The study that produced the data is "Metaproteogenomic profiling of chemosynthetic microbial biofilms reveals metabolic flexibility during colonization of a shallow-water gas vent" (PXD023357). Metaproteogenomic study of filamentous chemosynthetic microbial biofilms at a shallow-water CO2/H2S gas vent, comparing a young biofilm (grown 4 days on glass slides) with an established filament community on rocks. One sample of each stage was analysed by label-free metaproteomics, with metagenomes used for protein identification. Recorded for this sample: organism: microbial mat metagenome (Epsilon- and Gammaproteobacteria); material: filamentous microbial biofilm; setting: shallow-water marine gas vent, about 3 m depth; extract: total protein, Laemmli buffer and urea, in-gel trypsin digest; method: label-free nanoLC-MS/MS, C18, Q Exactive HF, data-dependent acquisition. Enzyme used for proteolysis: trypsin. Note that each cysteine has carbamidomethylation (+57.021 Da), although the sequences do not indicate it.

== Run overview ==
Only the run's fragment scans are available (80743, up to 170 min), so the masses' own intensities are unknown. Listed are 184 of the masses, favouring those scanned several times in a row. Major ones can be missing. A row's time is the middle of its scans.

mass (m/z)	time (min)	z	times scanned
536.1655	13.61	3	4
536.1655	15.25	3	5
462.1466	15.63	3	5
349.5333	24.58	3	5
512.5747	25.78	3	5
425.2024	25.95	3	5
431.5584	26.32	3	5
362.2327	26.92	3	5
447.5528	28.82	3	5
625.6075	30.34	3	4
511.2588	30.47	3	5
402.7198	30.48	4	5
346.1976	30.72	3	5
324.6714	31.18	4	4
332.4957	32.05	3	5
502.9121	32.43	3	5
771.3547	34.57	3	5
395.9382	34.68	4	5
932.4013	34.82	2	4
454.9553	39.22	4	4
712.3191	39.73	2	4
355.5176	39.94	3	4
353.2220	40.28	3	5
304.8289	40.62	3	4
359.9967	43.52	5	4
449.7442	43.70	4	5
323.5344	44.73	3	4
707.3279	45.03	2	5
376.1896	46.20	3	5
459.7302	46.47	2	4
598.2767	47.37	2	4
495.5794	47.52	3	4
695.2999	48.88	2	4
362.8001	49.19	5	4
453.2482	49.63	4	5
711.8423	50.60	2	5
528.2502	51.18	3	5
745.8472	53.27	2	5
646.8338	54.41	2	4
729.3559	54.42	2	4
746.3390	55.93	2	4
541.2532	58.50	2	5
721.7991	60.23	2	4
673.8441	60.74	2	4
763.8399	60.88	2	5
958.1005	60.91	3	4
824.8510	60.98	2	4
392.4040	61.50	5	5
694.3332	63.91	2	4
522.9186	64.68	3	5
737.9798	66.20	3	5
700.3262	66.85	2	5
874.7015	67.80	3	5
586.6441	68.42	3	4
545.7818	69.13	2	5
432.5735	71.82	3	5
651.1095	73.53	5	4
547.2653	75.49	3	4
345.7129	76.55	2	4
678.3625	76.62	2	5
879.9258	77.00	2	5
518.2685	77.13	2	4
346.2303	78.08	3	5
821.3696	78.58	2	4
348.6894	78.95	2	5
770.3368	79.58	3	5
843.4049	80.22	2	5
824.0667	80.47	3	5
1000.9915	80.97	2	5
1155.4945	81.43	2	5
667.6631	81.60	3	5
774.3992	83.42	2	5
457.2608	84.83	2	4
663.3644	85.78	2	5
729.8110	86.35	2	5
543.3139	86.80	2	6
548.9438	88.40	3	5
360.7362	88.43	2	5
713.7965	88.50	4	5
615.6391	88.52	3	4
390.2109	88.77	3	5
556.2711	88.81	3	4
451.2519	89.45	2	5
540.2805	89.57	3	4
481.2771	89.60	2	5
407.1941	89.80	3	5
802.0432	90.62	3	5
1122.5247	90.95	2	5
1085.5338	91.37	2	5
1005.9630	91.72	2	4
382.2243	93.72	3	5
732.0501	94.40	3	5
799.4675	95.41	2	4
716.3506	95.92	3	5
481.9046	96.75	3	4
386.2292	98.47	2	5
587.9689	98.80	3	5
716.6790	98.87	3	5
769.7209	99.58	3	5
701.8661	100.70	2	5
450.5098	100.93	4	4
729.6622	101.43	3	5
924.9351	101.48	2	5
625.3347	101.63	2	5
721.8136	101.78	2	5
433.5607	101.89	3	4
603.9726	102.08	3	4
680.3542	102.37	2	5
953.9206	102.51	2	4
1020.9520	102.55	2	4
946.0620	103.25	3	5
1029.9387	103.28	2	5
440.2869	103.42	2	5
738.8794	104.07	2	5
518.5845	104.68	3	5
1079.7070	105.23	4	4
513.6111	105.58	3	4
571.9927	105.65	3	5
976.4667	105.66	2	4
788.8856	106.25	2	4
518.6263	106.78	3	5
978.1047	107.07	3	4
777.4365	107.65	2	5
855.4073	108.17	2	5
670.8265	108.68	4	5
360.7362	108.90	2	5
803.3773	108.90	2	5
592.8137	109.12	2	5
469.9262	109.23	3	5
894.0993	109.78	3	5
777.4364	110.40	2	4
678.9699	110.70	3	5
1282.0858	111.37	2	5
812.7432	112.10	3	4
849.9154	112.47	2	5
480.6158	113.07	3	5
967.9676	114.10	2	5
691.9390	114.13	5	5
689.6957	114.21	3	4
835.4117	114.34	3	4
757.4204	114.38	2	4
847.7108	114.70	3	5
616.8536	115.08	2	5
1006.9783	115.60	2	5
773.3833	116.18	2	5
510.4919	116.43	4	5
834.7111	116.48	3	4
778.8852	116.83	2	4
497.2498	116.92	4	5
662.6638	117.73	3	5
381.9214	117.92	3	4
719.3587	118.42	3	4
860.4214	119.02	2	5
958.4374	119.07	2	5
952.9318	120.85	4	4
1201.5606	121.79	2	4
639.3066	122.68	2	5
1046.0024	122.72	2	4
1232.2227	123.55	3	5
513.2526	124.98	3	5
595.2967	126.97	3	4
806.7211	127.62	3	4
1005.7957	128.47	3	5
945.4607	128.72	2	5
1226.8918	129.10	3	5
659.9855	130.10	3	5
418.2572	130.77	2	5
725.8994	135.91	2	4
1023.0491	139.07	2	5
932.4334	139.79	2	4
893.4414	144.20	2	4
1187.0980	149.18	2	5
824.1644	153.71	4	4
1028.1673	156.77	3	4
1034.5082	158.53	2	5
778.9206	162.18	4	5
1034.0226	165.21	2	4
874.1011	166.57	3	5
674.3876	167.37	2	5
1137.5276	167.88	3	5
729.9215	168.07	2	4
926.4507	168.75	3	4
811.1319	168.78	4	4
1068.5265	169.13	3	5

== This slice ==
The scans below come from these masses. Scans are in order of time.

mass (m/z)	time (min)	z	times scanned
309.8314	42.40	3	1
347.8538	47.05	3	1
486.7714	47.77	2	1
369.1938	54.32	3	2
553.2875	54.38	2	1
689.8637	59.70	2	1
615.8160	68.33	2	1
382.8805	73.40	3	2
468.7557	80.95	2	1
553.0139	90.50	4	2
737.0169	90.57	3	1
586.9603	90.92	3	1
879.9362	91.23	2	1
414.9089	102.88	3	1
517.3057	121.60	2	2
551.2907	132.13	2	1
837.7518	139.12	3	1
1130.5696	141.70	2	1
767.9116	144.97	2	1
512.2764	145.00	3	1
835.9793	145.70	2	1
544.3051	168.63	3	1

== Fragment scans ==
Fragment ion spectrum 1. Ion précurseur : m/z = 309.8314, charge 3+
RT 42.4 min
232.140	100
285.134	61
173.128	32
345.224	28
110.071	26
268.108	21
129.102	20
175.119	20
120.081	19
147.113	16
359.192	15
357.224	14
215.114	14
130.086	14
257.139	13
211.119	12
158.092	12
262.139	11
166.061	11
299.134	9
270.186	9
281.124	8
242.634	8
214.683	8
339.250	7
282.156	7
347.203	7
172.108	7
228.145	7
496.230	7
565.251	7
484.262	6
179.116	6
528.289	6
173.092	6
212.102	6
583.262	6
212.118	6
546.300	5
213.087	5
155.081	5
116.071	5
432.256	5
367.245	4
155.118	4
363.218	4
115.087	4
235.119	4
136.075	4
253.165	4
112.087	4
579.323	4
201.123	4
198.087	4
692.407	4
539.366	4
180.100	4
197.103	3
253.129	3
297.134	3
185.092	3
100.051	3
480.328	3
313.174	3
Explained peaks: 175.119 y(1) +R, 232.140 y(2) +G, 345.224 y(3) +L, 432.256 y(4) +S, 546.300 y(6) +GG, 285.134 b(2) +FH, 496.230 b(5) +PGG, 583.262 b(6) +S, 158.092 y(1)-NH3, 215.114 y(2)-NH3, 528.289 y(6)-H2O, 313.174 y(7)-H2O^2+, 565.251 b(6)-H2O, 257.139 a(2), 155.081 PG internal, 173.128 SL-CO internal, 201.123 SL internal, 212.102 PGG internal, 235.119 HP internal, 299.134 PGGS internal, 110.071 H immonium, 112.087 R-NH3 immonium, 120.081 F immonium
Rank 1: FHPGGSLGR
Match probability: 0.99

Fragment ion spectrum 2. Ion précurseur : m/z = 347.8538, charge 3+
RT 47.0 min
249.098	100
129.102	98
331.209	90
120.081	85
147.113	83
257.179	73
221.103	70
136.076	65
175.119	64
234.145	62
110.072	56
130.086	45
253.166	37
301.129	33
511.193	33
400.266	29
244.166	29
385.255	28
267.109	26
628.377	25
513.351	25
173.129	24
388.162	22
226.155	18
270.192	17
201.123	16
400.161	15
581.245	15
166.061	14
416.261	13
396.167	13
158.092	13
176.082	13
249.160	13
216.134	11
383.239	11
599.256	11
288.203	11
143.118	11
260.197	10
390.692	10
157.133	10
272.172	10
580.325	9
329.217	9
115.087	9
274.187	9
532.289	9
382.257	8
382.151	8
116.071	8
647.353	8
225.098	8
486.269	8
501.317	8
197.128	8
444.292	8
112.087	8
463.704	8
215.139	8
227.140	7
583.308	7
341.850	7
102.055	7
Explained peaks: 147.113 y(1) +K, 244.166 y(2) +P, 400.266 y(3) +R, 513.351 y(4) +L, 257.179 y(4)^2+, 628.377 y(5) +D, 267.109 b(2) +EH, 129.102 y(1)-H2O, 130.086 y(1)-NH3, 226.155 y(2)-H2O, 227.140 y(2)-NH3, 382.257 y(3)-H2O, 383.239 y(3)-NH3, 249.098 b(2)-H2O, 396.167 b(3)-H2O, 511.193 b(4)-H2O, 390.692 b(6)-H2O^2+, 102.055 a(1), 341.850 p-H2O^3+, 270.192 LR internal, 400.161 HFD internal, 532.289 FDLR internal, 110.072 H immonium, 112.087 R-NH3 immonium, 120.081 F immonium
Rank 1: EHFDLRPK
Match probability: 0.99

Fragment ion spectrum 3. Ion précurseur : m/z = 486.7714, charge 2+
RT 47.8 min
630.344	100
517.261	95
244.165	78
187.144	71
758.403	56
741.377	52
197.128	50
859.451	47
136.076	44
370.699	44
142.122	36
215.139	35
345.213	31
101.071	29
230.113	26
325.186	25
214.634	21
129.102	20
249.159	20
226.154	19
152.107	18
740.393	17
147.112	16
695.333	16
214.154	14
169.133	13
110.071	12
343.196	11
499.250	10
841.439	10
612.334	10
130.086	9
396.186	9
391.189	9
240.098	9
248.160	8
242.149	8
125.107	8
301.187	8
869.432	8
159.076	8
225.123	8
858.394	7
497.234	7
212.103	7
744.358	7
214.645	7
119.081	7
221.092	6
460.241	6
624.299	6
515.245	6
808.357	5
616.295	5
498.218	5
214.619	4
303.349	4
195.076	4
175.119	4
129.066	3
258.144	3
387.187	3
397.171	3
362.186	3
Explained peaks: 147.112 y(1) +K, 244.165 y(2) +P, 345.213 y(3) +T, 460.241 y(4) +D, 517.261 y(5) +G, 630.344 y(6) +L, 758.403 y(7) +Q, 859.451 y(8) +T, 215.139 b(2) +LT, 343.196 b(3) +Q, 129.102 y(1)-H2O, 130.086 y(1)-NH3, 226.154 y(2)-H2O, 499.250 y(5)-H2O, 612.334 y(6)-H2O, 740.393 y(7)-H2O, 741.377 y(7)-NH3, 370.699 y(7)-H2O^2+, 841.439 y(8)-H2O, 197.128 b(2)-H2O, 325.186 b(3)-H2O, 187.144 a(2), 212.103 TQ-H2O internal, 214.154 QL-CO internal, 230.113 TQ internal, 242.149 QL internal, 387.187 LGDT internal, 101.071 Q immonium
Rank 1: LTQLGDTPK
Match probability: 0.99

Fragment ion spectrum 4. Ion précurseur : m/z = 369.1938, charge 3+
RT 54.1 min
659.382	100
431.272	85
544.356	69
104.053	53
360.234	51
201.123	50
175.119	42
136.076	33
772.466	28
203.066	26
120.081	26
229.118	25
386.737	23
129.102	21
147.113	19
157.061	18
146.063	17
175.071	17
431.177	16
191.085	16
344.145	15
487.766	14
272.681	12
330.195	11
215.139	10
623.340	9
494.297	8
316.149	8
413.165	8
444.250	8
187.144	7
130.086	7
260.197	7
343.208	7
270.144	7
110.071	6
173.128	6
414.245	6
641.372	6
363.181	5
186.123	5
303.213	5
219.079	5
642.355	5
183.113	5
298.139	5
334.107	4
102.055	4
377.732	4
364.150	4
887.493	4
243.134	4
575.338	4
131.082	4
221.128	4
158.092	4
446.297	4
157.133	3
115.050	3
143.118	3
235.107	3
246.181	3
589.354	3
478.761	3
Explained peaks: 147.113 y(1) +K, 303.213 y(2) +R, 431.272 y(3) +Q, 544.356 y(4) +L, 272.681 y(4)^2+, 659.382 y(5) +D, 330.195 y(5)^2+, 772.466 y(6) +L, 386.737 y(6)^2+, 887.493 y(7) +D, 444.250 y(7)^2+, 219.079 b(2) +M(+15.99)A, 334.107 b(3) +D, 129.102 y(1)-H2O, 130.086 y(1)-NH3, 414.245 y(3)-NH3, 641.372 y(5)-H2O, 642.355 y(5)-NH3, 377.732 y(6)-H2O^2+, 191.085 a(2), 201.123 DL-CO internal, 229.118 DL internal, 344.145 DLD internal, 104.053 M immonium
Rank 1: M(+15.99)ADLDLQRK
Match probability: 0.99

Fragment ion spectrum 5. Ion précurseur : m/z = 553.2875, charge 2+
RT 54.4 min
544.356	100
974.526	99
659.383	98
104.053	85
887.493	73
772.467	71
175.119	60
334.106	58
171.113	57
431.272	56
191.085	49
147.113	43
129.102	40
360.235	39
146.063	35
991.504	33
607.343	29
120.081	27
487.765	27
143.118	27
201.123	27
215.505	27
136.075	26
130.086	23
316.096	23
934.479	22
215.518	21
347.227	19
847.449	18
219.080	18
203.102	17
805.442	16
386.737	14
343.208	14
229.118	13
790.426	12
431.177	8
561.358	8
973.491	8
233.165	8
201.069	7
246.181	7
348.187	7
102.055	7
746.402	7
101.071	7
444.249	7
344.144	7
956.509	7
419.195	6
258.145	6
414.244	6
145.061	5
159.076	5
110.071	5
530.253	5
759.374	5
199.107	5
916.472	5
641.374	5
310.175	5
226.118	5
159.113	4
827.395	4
The same neutral mass as scan 4, in a different charge state and at about the same time. Shared peaks include scan 4's y(1), y(3), y(4), y(5), y(6), y(6)^2+, y(7) and y(7)^2+.
Explained peaks: 147.113 y(1) +K, 431.272 y(3) +QR, 544.356 y(4) +L, 659.383 y(5) +D, 772.467 y(6) +L, 386.737 y(6)^2+, 887.493 y(7) +D, 444.249 y(7)^2+, 219.080 b(2) +M(+15.99)A, 334.106 b(3) +D, 129.102 y(1)-H2O, 130.086 y(1)-NH3, 414.244 y(3)-NH3, 641.374 y(5)-H2O, 201.069 b(2)-H2O, 316.096 b(3)-H2O, 191.085 a(2), 201.123 DL-CO internal, 229.118 DL internal, 344.144 DLD internal, 101.071 Q immonium, 104.053 M immonium
Rank 1: M(+15.99)ADLDLQRK
Match probability: 0.99

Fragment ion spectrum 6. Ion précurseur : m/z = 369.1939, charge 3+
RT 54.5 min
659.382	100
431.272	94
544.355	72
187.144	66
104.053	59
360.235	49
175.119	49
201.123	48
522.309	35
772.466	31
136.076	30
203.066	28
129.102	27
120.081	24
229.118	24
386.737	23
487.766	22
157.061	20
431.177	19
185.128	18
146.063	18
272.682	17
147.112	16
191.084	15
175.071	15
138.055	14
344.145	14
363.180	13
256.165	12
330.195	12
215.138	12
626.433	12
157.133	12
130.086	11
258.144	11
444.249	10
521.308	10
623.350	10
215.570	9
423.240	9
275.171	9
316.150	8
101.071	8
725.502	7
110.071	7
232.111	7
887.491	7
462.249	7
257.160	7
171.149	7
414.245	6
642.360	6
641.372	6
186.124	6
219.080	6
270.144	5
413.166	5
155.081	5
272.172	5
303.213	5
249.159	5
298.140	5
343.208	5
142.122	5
Same precursor as scan 4 and at about the same time. The peaks in common include scan 4's y(4), y(4)^2+, y(5), y(5)^2+, y(6), y(6)^2+, y(7) and y(7)^2+.
Explained peaks: 147.112 y(1) +K, 303.213 y(2) +R, 431.272 y(3) +Q, 544.355 y(4) +L, 272.682 y(4)^2+, 659.382 y(5) +D, 330.195 y(5)^2+, 772.466 y(6) +L, 386.737 y(6)^2+, 887.491 y(7) +D, 444.249 y(7)^2+, 219.080 b(2) +M(+15.99)A, 129.102 y(1)-H2O, 130.086 y(1)-NH3, 414.245 y(3)-NH3, 641.372 y(5)-H2O, 642.360 y(5)-NH3, 155.081 b(2)-CH4SO, 191.084 a(2), 201.123 DL-CO internal, 229.118 DL internal, 344.145 DLD internal, 101.071 Q immonium, 104.053 M immonium
Rank 1: M(+15.99)ADLDLQRK
Match probability: 0.99

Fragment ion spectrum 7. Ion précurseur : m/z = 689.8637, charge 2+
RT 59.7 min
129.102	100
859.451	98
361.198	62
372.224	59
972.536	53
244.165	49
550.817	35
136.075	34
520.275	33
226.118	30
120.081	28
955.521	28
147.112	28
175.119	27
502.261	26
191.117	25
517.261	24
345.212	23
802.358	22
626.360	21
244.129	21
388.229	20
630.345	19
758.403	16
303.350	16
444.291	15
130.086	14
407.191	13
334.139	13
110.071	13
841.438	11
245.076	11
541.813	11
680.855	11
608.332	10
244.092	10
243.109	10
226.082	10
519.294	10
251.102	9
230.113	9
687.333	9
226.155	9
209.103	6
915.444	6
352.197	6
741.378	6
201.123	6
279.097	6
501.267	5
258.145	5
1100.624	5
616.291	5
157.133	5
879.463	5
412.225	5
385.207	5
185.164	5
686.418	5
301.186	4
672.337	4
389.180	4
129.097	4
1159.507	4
Compared with scan 3, the neutral mass is about 406.18 Da heavier. The peaks in common include scan 3's y(1), y(2), y(3), y(5), y(6), y(7) and y(8).
Explained peaks: 147.112 y(1) +K, 244.165 y(2) +P, 345.212 y(3) +T, 517.261 y(5) +GD, 630.345 y(6) +L, 758.403 y(7) +Q, 859.451 y(8) +T, 972.536 y(9) +L, 1100.624 y(10) +K, 550.817 y(10)^2+, 608.332 y(11)^2+ +D, 279.097 b(2) +YD, 407.191 b(3) +K, 520.275 b(4) +L, 129.102 y(1)-H2O, 130.086 y(1)-NH3, 226.155 y(2)-H2O, 741.378 y(7)-NH3, 841.438 y(8)-H2O, 541.813 y(10)-H2O^2+, 389.180 b(3)-H2O, 502.261 b(4)-H2O, 251.102 a(2), 680.855 p-H2O^2+, 230.113 TQ internal, 244.129 DK internal, 136.075 Y immonium
Rank 1: YDKLTQLGDTPK
Match probability: 0.99

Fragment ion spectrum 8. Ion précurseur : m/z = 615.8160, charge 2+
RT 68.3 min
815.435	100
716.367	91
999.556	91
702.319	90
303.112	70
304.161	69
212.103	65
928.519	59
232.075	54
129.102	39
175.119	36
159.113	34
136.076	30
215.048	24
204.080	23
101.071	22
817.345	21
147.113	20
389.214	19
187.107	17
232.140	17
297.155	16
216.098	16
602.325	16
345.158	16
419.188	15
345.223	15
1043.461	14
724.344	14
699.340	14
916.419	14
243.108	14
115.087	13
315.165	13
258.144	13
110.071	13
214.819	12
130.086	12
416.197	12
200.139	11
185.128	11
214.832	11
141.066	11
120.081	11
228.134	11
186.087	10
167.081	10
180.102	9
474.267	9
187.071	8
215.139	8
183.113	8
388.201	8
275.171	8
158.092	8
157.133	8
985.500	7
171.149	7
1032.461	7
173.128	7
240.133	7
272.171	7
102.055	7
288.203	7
Explained peaks: 175.119 y(1) +R, 232.140 y(2) +G, 345.223 y(3) +L, 474.267 y(4) +E, 602.325 y(5) +Q, 716.367 y(6) +N, 815.435 y(7) +V, 928.519 y(8) +L, 999.556 y(9) +A, 232.075 b(2) +AC, 303.112 b(3) +A, 416.197 b(4) +L, 158.092 y(1)-NH3, 699.340 y(6)-NH3, 204.080 a(2), 388.201 a(4), 157.133 AL-CO internal, 185.128 AL internal, 243.108 NQ internal, 345.158 CAL internal, 101.071 Q immonium, 102.055 E immonium
Rank 1: ACALVNQELGR
Match probability: 0.99

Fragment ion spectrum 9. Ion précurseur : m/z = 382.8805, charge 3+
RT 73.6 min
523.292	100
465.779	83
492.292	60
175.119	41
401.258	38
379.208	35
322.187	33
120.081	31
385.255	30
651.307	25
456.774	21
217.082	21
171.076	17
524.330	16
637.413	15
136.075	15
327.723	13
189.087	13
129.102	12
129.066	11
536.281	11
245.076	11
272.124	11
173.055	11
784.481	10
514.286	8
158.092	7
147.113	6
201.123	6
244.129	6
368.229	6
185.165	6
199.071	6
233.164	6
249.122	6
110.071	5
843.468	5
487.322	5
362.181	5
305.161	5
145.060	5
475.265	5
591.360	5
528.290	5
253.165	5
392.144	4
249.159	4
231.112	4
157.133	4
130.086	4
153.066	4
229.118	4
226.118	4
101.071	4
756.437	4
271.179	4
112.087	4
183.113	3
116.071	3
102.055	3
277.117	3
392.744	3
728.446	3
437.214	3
Explained peaks: 175.119 y(1) +R, 385.255 y(3) +PI, 271.179 y(4)^2+ +R, 327.723 y(5)^2+ +I, 401.258 y(6)^2+ +F, 465.779 y(7)^2+ +E, 523.292 y(8)^2+ +D, 217.082 b(2) +TD, 158.092 y(1)-NH3, 368.229 y(3)-NH3, 524.330 y(4)-NH3, 637.413 y(5)-NH3, 784.481 y(6)-NH3, 392.744 y(6)-NH3^2+, 456.774 y(7)-H2O^2+, 514.286 y(8)-H2O^2+, 199.071 b(2)-H2O, 189.087 a(2), 245.076 DE internal, 249.122 EF-CO internal, 277.117 EF internal, 392.144 DEF internal, 102.055 E immonium, 112.087 R-NH3 immonium, 120.081 F immonium
Rank 1: TDEFIRPIR
Match probability: 0.85
Competing matches: TDEFIRPLR [0.10]

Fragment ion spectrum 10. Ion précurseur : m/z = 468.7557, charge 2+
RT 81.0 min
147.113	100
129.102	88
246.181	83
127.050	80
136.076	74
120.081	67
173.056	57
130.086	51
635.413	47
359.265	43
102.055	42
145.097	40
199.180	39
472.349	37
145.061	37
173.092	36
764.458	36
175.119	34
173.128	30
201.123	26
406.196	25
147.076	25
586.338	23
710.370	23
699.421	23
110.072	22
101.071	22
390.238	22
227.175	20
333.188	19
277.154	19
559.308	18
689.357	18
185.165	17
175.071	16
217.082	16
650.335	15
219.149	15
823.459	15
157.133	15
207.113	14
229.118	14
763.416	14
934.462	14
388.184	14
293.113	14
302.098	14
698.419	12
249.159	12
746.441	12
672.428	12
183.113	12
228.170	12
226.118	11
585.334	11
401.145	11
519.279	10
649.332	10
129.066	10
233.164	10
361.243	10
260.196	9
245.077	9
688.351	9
Explained peaks: 147.113 y(1) +K, 246.181 y(2) +V, 359.265 y(3) +L, 472.349 y(4) +L, 635.413 y(5) +Y, 764.458 y(6) +E, 173.056 b(2) +GD, 302.098 b(3) +E, 129.102 y(1)-H2O, 130.086 y(1)-NH3, 228.170 y(2)-H2O, 746.441 y(6)-H2O, 145.061 a(2), 388.184 EYL-H2O internal, 390.238 YLL internal, 406.196 EYL internal, 519.279 EYLL internal, 102.055 E immonium, 136.076 Y immonium
Rank 1: GDEYLLVK
Match probability: 0.95

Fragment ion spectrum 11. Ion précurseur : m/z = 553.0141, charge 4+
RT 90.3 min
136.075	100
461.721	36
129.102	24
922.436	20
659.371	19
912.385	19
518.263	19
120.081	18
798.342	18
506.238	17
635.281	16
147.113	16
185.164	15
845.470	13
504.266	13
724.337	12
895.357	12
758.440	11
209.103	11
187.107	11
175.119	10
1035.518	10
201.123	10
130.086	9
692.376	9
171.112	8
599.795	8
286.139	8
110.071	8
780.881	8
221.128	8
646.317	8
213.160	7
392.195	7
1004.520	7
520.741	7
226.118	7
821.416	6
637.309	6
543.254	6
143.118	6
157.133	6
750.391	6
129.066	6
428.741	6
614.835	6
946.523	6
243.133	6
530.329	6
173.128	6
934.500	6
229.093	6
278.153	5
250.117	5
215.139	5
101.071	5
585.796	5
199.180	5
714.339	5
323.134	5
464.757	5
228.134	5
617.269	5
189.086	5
Explained peaks: 147.113 y(1) +K, 278.153 y(2) +M, 392.195 y(3) +N, 506.238 y(4) +N, 635.281 y(5) +E, 798.342 y(6) +Y, 912.385 y(7) +N, 209.103 b(2) +AH, 637.309 b(6), 750.391 b(7) +I, 922.436 b(9) +GD, 461.721 b(9)^2+, 1035.518 b(10) +I, 518.263 b(10)^2+, 599.795 b(11)^2+ +Y, 129.102 y(1)-H2O, 130.086 y(1)-NH3, 617.269 y(5)-H2O, 895.357 y(7)-NH3, 143.118 IG-CO internal, 171.112 IG internal, 229.093 NN internal, 286.139 IGD internal, 101.071 Q immonium, 110.071 H immonium, 136.075 Y immonium
Rank 1: AHKGDQIGDIYVNYENNMK
Match probability: 0.99

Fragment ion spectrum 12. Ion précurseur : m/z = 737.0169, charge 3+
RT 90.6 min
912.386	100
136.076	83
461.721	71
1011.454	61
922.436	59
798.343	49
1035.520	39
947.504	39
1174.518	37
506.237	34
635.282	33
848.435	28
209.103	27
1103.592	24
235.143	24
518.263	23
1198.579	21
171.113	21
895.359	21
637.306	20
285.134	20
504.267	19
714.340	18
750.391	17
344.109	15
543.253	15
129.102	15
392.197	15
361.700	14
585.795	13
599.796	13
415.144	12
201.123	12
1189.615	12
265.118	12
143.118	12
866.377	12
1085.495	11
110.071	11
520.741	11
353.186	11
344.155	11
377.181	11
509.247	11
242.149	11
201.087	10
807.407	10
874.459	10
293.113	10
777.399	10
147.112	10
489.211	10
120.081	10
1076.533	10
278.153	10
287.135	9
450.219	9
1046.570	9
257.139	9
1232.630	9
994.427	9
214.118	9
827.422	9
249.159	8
The same neutral mass as scan 11, in a different charge state and at about the same time. Recurring here: that scan's b(11)^2+, y(1), y(2), y(3), y(4), y(5), y(6) and y(7).
Explained peaks: 147.112 y(1) +K, 278.153 y(2) +M, 392.197 y(3) +N, 506.237 y(4) +N, 635.282 y(5) +E, 798.343 y(6) +Y, 912.386 y(7) +N, 1011.454 y(8) +V, 1174.518 y(9) +Y, 209.103 b(2) +AH, 509.247 b(5) +KGD, 637.306 b(6) +Q, 750.391 b(7) +I, 807.407 b(8) +G, 922.436 b(9) +D, 461.721 b(9)^2+, 1035.520 b(10) +I, 518.263 b(10)^2+, 1198.579 b(11) +Y, 599.796 b(11)^2+, 129.102 y(1)-H2O, 489.211 y(4)-NH3, 895.359 y(7)-NH3, 994.427 y(8)-NH3, 143.118 IG-CO internal, 171.113 IG internal, 214.118 VN internal, 242.149 QI internal, 265.118 YE-CO internal, 293.113 YE internal, 377.181 YVN internal, 110.071 H immonium, 136.076 Y immonium
Rank 1: AHKGDQIGDIYVNYENNMK
Match probability: 0.99

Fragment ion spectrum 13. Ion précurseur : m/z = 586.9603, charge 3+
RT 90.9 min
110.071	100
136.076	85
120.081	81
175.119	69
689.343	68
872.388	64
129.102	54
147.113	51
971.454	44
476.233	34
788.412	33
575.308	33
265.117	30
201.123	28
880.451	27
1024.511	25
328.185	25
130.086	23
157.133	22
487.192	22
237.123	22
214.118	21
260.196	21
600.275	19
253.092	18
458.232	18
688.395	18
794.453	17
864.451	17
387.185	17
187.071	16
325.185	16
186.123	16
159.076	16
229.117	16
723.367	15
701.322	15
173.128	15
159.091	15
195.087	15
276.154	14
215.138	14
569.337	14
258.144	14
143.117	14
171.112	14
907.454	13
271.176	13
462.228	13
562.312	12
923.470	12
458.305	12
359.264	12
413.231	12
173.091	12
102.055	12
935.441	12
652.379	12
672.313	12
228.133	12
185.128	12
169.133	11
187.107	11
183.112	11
Explained peaks: 147.113 y(1) +K, 276.154 y(2) +E, 476.233 y(4) +AE, 689.343 y(6) +NV, 788.412 y(7) +V, 187.071 b(2) +DA, 487.192 b(4) +YH, 600.275 b(5) +I, 701.322 b(6) +T, 872.388 b(8) +GN, 971.454 b(9) +V, 129.102 y(1)-H2O, 130.086 y(1)-NH3, 258.144 y(2)-H2O, 387.185 y(3)-H2O, 672.313 y(6)-NH3, 159.076 a(2), 143.117 VA-CO internal, 171.112 VA internal, 186.123 NV-CO internal, 214.118 NV internal, 215.138 IT internal, 102.055 E immonium, 110.071 H immonium, 136.076 Y immonium
Rank 1: DAYHITGNVVNVAEEK
Match probability: 0.99

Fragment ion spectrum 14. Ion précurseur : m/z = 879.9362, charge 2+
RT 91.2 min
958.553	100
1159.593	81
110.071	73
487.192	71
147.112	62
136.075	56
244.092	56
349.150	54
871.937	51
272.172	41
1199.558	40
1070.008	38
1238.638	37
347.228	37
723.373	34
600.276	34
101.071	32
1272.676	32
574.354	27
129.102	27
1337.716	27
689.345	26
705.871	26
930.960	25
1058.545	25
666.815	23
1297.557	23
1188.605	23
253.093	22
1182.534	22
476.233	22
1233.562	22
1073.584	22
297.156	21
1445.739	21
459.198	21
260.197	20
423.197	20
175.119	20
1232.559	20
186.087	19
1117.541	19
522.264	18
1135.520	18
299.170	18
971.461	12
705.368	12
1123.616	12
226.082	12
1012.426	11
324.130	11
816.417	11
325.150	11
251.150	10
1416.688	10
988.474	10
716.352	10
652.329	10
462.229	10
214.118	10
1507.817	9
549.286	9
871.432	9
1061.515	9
The same neutral mass as scan 13, in a different charge state and at about the same time. Shared peaks include scan 13's b(4), b(5), b(9), y(1), y(4) and y(6).
Explained peaks: 147.112 y(1) +K, 476.233 y(4) +AEE, 689.345 y(6) +NV, 1058.545 y(10), 1159.593 y(11) +T, 1272.676 y(12) +I, 705.368 y(13)^2+ +H, 487.192 b(4), 600.276 b(5) +I, 971.461 b(9), 129.102 y(1)-H2O, 459.198 a(4), 110.071 H immonium, 136.075 Y immonium
Rank 1: DAYHITGNVVNVAEEK
Match probability: 0.99

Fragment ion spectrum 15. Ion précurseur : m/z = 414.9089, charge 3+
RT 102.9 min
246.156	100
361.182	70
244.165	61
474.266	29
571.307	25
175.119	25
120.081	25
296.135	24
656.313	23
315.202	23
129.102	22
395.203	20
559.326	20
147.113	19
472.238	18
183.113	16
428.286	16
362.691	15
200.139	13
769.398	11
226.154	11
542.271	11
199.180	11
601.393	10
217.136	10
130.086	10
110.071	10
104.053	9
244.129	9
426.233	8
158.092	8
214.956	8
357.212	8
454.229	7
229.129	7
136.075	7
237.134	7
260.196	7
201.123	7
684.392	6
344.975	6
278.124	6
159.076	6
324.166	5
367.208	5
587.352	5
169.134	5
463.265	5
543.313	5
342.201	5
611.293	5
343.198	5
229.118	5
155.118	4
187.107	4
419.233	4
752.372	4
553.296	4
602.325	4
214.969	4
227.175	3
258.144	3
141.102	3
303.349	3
Explained peaks: 147.113 y(1) +K, 244.165 y(2) +P, 315.202 y(3) +A, 428.286 y(4) +I, 559.326 y(5) +M, 244.129 b(2) +KD, 357.212 b(3) +L, 472.238 b(4) +D, 571.307 b(5) +V, 684.392 b(6) +I, 129.102 y(1)-H2O, 130.086 y(1)-NH3, 226.154 y(2)-H2O, 454.229 b(4)-H2O, 553.296 b(5)-H2O, 543.313 a(5), 104.053 M immonium
Rank 1: KDLDVIMIAPK
Match probability: 0.99

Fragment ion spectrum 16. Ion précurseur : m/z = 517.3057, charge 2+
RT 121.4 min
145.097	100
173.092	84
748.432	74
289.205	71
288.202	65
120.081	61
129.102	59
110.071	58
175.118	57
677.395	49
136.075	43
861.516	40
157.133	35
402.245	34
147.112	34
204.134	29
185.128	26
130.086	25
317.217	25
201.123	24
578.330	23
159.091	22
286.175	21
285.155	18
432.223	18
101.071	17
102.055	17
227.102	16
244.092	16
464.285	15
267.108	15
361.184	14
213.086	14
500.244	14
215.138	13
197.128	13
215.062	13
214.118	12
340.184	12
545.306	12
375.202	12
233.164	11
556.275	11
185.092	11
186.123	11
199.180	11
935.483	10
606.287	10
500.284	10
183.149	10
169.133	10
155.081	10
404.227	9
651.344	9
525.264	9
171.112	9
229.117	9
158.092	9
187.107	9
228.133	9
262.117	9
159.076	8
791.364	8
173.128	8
Explained peaks: 147.112 y(1) +K, 204.134 y(2) +G, 317.217 y(3) +L, 464.285 y(4) +F, 578.330 y(5) +N, 677.395 y(6) +V, 748.432 y(7) +A, 861.516 y(8) +L, 173.092 b(2) +TA, 286.175 b(3) +L, 129.102 y(1)-H2O, 130.086 y(1)-NH3, 186.123 y(2)-H2O, 187.107 y(2)-NH3, 155.081 b(2)-H2O, 145.097 a(2), 285.155 AVN internal, 361.184 VNF internal, 375.202 NFL internal, 432.223 AVNF internal, 120.081 F immonium
Rank 1: TALAVNFLGK
Match probability: 0.99

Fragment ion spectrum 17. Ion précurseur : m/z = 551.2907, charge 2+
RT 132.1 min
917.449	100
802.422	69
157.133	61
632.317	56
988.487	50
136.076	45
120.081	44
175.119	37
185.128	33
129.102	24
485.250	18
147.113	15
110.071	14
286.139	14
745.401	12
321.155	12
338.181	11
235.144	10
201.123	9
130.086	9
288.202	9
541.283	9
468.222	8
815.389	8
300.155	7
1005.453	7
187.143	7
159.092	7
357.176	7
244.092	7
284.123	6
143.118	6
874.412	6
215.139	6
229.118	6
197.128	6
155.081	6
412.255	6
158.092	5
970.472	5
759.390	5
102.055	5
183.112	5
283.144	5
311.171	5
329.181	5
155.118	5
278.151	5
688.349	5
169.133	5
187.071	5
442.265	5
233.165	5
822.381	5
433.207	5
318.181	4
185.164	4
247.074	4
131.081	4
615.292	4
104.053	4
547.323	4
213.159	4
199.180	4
Explained peaks: 175.119 y(1) +R, 338.181 y(2) +Y, 485.250 y(3) +F, 632.317 y(4) +F, 745.401 y(5) +L, 802.422 y(6) +G, 917.449 y(7) +D, 988.487 y(8) +A, 185.128 b(2) +LA, 300.155 b(3) +D, 357.176 b(4) +G, 158.092 y(1)-NH3, 321.155 y(2)-NH3, 468.222 y(3)-NH3, 615.292 y(4)-NH3, 970.472 y(8)-H2O, 157.133 a(2), 329.181 a(4), 187.071 AD internal, 244.092 ADG internal, 286.139 DGL internal, 318.181 GLF internal, 433.207 DGLF internal, 120.081 F immonium, 136.076 Y immonium
Rank 1: LADGLFFYR
Match probability: 0.99

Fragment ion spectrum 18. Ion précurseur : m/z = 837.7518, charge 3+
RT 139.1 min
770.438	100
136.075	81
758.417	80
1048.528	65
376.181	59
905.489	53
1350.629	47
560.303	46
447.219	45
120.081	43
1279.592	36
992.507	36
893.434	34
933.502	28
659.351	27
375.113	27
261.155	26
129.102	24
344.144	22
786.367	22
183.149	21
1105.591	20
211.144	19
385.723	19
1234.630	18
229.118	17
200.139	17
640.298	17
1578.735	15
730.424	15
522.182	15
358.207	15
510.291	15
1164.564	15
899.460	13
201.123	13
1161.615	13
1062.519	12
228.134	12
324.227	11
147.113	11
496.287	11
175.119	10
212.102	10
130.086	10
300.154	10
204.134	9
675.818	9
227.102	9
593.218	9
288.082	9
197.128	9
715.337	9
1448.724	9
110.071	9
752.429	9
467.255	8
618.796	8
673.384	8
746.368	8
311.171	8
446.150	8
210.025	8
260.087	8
Explained peaks: 147.113 y(1) +K, 1164.564 b(10), 1279.592 b(11) +D, 1350.629 b(12) +A, 129.102 y(1)-H2O, 130.086 y(1)-NH3, 120.081 F immonium
Rank 1: IAPIFFNTMEDAGALPIEMDVSK via the M+2 peak
Match probability: 0.35

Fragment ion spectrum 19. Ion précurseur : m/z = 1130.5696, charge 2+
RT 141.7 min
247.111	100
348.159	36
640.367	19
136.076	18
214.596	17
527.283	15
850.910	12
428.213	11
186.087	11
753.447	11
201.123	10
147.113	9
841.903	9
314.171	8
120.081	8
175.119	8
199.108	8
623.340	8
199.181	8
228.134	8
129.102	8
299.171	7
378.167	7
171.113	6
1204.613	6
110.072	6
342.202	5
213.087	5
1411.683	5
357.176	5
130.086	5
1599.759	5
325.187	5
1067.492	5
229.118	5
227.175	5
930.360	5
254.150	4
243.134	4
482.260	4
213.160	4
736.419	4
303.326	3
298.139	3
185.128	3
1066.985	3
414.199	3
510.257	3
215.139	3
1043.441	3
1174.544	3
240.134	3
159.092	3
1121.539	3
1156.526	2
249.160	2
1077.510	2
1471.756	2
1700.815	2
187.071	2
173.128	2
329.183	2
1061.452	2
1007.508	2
Explained peaks: 247.111 y(2) +PM, 348.159 y(3) +T, 186.087 b(2) +AN, 299.171 b(3) +I, 428.213 b(4) +E, 527.283 b(5) +V, 640.367 b(6) +L, 753.447 b(7) +L, 1599.759 b(14), 1700.815 b(15) +T, 850.910 b(15)^2+, 1007.508 b(18)^2+ +IVT, 510.257 b(5)-NH3, 623.340 b(6)-NH3, 736.419 b(7)-NH3, 841.903 b(15)-H2O^2+, 171.113 TP-CO internal, 173.128 VT-CO internal, 199.108 TP internal, 199.181 LL-CO internal, 201.123 VT internal, 213.160 VL internal, 215.139 TI internal, 227.175 LL internal, 228.134 NI internal, 229.118 EV internal, 243.134 IE internal, 342.202 IEV internal, 357.176 NIE internal
Rank 1: ANIEVLLMDNKNEDTIVTPM
Match probability: 0.99

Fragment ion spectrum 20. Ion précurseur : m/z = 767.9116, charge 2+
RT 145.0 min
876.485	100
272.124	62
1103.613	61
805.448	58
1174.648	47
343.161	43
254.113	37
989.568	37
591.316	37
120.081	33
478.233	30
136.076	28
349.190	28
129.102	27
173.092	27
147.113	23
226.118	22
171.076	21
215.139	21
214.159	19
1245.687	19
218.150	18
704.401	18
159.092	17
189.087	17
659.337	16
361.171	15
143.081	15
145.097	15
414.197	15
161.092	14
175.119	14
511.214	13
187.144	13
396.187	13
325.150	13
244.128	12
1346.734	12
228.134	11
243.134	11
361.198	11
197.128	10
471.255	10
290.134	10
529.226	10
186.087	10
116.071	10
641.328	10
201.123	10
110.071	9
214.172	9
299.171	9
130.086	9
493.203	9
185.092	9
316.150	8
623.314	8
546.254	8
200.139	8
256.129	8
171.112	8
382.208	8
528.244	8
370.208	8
Explained peaks: 147.113 y(1) +K, 218.150 y(2) +A, 349.190 y(3) +M, 478.233 y(4) +E, 591.316 y(5) +L, 704.401 y(6) +I, 805.448 y(7) +T, 876.485 y(8) +A, 989.568 y(9) +L, 1103.613 y(10) +N, 1174.648 y(11) +A, 1245.687 y(12) +A, 1346.734 y(13) +T, 189.087 b(2) +ST, 290.134 b(3) +T, 361.171 b(4) +A, 546.254 b(6) +AN, 659.337 b(7) +L, 129.102 y(1)-H2O, 130.086 y(1)-NH3, 200.139 y(2)-H2O, 201.123 y(2)-NH3, 171.076 b(2)-H2O, 272.124 b(3)-H2O, 343.161 b(4)-H2O, 414.197 b(5)-H2O, 528.244 b(6)-H2O, 529.226 b(6)-NH3, 641.328 b(7)-H2O, 161.092 a(2), 143.081 AA internal, 145.097 TA-CO internal, 173.092 TA internal, 186.087 AN internal, 187.144 TI-CO internal, 197.128 TI-H2O internal, 215.139 TI internal, 226.118 TAA-H2O internal, 228.134 NL internal, 243.134 LE internal, 244.128 TAA internal, 299.171 ANL internal, 370.208 AANL internal
Rank 1: STTAANLATILEMAK
Match probability: 0.99

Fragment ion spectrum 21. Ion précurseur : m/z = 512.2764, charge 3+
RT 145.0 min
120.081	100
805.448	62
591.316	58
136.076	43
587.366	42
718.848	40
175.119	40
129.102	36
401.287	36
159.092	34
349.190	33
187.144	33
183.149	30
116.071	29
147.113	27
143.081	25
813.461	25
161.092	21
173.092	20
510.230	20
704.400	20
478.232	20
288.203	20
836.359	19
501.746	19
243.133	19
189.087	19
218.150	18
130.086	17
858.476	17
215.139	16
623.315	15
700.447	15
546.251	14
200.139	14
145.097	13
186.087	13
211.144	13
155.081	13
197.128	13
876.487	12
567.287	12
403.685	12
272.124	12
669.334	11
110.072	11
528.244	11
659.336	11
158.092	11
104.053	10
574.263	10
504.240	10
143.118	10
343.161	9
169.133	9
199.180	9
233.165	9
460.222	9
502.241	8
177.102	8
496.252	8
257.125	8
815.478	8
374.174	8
Same neutral mass as scan 20, in a different charge state and at about the same time. Shared peaks include that scan's y(1), y(2), y(3), y(4), y(5), y(6), y(7) and y(8).
Explained peaks: 147.113 y(1) +K, 218.150 y(2) +A, 349.190 y(3) +M, 478.232 y(4) +E, 591.316 y(5) +L, 704.400 y(6) +I, 805.448 y(7) +T, 876.487 y(8) +A, 189.087 b(2) +ST, 546.251 b(6), 659.336 b(7) +L, 129.102 y(1)-H2O, 130.086 y(1)-NH3, 200.139 y(2)-H2O, 460.222 y(4)-H2O, 858.476 y(8)-H2O, 272.124 b(3)-H2O, 343.161 b(4)-H2O, 528.244 b(6)-H2O, 161.092 a(2), 257.125 AAN internal, 374.174 LEM internal, 104.053 M immonium
Rank 1: STTAANLATILEMAK
Match probability: 0.99

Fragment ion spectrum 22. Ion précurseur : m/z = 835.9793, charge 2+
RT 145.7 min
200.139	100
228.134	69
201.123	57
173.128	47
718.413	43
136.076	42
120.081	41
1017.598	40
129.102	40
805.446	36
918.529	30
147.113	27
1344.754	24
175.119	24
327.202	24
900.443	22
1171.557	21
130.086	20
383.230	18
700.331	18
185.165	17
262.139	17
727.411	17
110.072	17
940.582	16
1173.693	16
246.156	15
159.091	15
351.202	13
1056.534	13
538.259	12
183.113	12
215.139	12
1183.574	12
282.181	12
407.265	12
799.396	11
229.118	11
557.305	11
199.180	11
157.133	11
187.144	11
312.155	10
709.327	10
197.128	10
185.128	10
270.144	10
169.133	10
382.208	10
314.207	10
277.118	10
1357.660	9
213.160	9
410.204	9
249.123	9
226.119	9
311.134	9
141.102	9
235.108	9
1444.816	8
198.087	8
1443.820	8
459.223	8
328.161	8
Explained peaks: 147.113 y(1) +K, 407.265 y(3) +FI, 718.413 y(6) +PVD, 805.446 y(7) +S, 918.529 y(8) +L, 1017.598 y(9) +V, 1173.693 y(11) +GV, 1344.754 y(13) +GN, 1443.820 y(14) +V, 228.134 b(2) +NI, 327.202 b(3) +V, 129.102 y(1)-H2O, 130.086 y(1)-NH3, 538.259 b(6)-NH3, 200.139 a(2), 169.133 PV-CO internal, 173.128 LS-CO internal, 183.113 LS-H2O internal, 185.165 IV-CO internal, 197.128 PV internal, 201.123 LS internal, 213.160 IV internal, 312.155 PVD internal, 328.161 VGNG internal, 459.223 PVDF internal, 120.081 F immonium, 1444.816 y(14) isotope
Rank 1: NIVGNGVVLSPVDFIK
Match probability: 0.99

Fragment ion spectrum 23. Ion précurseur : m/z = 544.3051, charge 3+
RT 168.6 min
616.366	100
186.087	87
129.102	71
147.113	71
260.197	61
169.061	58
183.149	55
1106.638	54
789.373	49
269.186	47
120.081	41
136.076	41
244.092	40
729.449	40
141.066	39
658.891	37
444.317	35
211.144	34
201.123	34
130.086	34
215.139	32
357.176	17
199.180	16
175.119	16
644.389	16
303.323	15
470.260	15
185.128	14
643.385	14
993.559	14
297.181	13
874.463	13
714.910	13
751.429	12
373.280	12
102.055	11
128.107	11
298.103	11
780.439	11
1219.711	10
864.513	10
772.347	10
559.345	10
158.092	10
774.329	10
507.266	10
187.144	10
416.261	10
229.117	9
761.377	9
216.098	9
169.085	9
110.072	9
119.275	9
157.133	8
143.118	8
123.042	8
Explained peaks: 147.113 y(1) +K, 260.197 y(2) +L, 373.280 y(3) +L, 187.144 y(3)^2+, 444.317 y(4) +A, 559.345 y(5) +D, 616.366 y(6) +G, 729.449 y(7) +L, 993.559 y(9) +E(+21.98)L, 1106.638 y(10) +L, 658.891 y(12)^2+ +PI, 780.439 y(14)^2+ +NE, 186.087 b(2) +AN, 789.373 b(7), 129.102 y(1)-H2O, 130.086 y(1)-NH3, 169.061 b(2)-NH3, 298.103 b(3)-NH3, 772.347 b(7)-NH3, 158.092 a(2), 761.377 a(7), 157.133 AL-CO internal, 183.149 PI-CO internal, 185.128 AL internal, 211.144 PI internal, 216.098 NE-CO internal, 244.092 NE internal, 357.176 LGDA internal, 102.055 E immonium
Rank 1: ANEPILELLGDALLK with a sodium ion in place of a proton (+21.982 Da); the site is not settled
Match probability: 0.90

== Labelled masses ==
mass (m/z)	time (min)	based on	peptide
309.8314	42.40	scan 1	FHPGGSLGR
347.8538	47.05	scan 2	EHFDLRPK
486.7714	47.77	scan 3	LTQLGDTPK
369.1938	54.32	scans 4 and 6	M(+15.99)ADLDLQRK
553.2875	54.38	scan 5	M(+15.99)ADLDLQRK
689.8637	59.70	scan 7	YDKLTQLGDTPK
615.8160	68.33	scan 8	ACALVNQELGR
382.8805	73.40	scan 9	TDEFIRPIR
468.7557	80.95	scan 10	GDEYLLVK
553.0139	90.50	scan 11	AHKGDQIGDIYVNYENNMK
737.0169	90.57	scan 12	AHKGDQIGDIYVNYENNMK
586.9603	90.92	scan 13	DAYHITGNVVNVAEEK
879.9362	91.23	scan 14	DAYHITGNVVNVAEEK
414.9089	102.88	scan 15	KDLDVIMIAPK
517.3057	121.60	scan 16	TALAVNFLGK
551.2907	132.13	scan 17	LADGLFFYR
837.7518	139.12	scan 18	IAPIFFNTMEDAGALPIEMDVSK via the M+2 peak (only a guess)
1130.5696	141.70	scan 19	ANIEVLLMDNKNEDTIVTPM
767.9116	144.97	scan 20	STTAANLATILEMAK
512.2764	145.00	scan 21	STTAANLATILEMAK
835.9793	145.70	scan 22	NIVGNGVVLSPVDFIK
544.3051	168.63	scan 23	ANEPILELLGDALLK plus a sodium ion in place of a proton (+21.982 Da), site not determined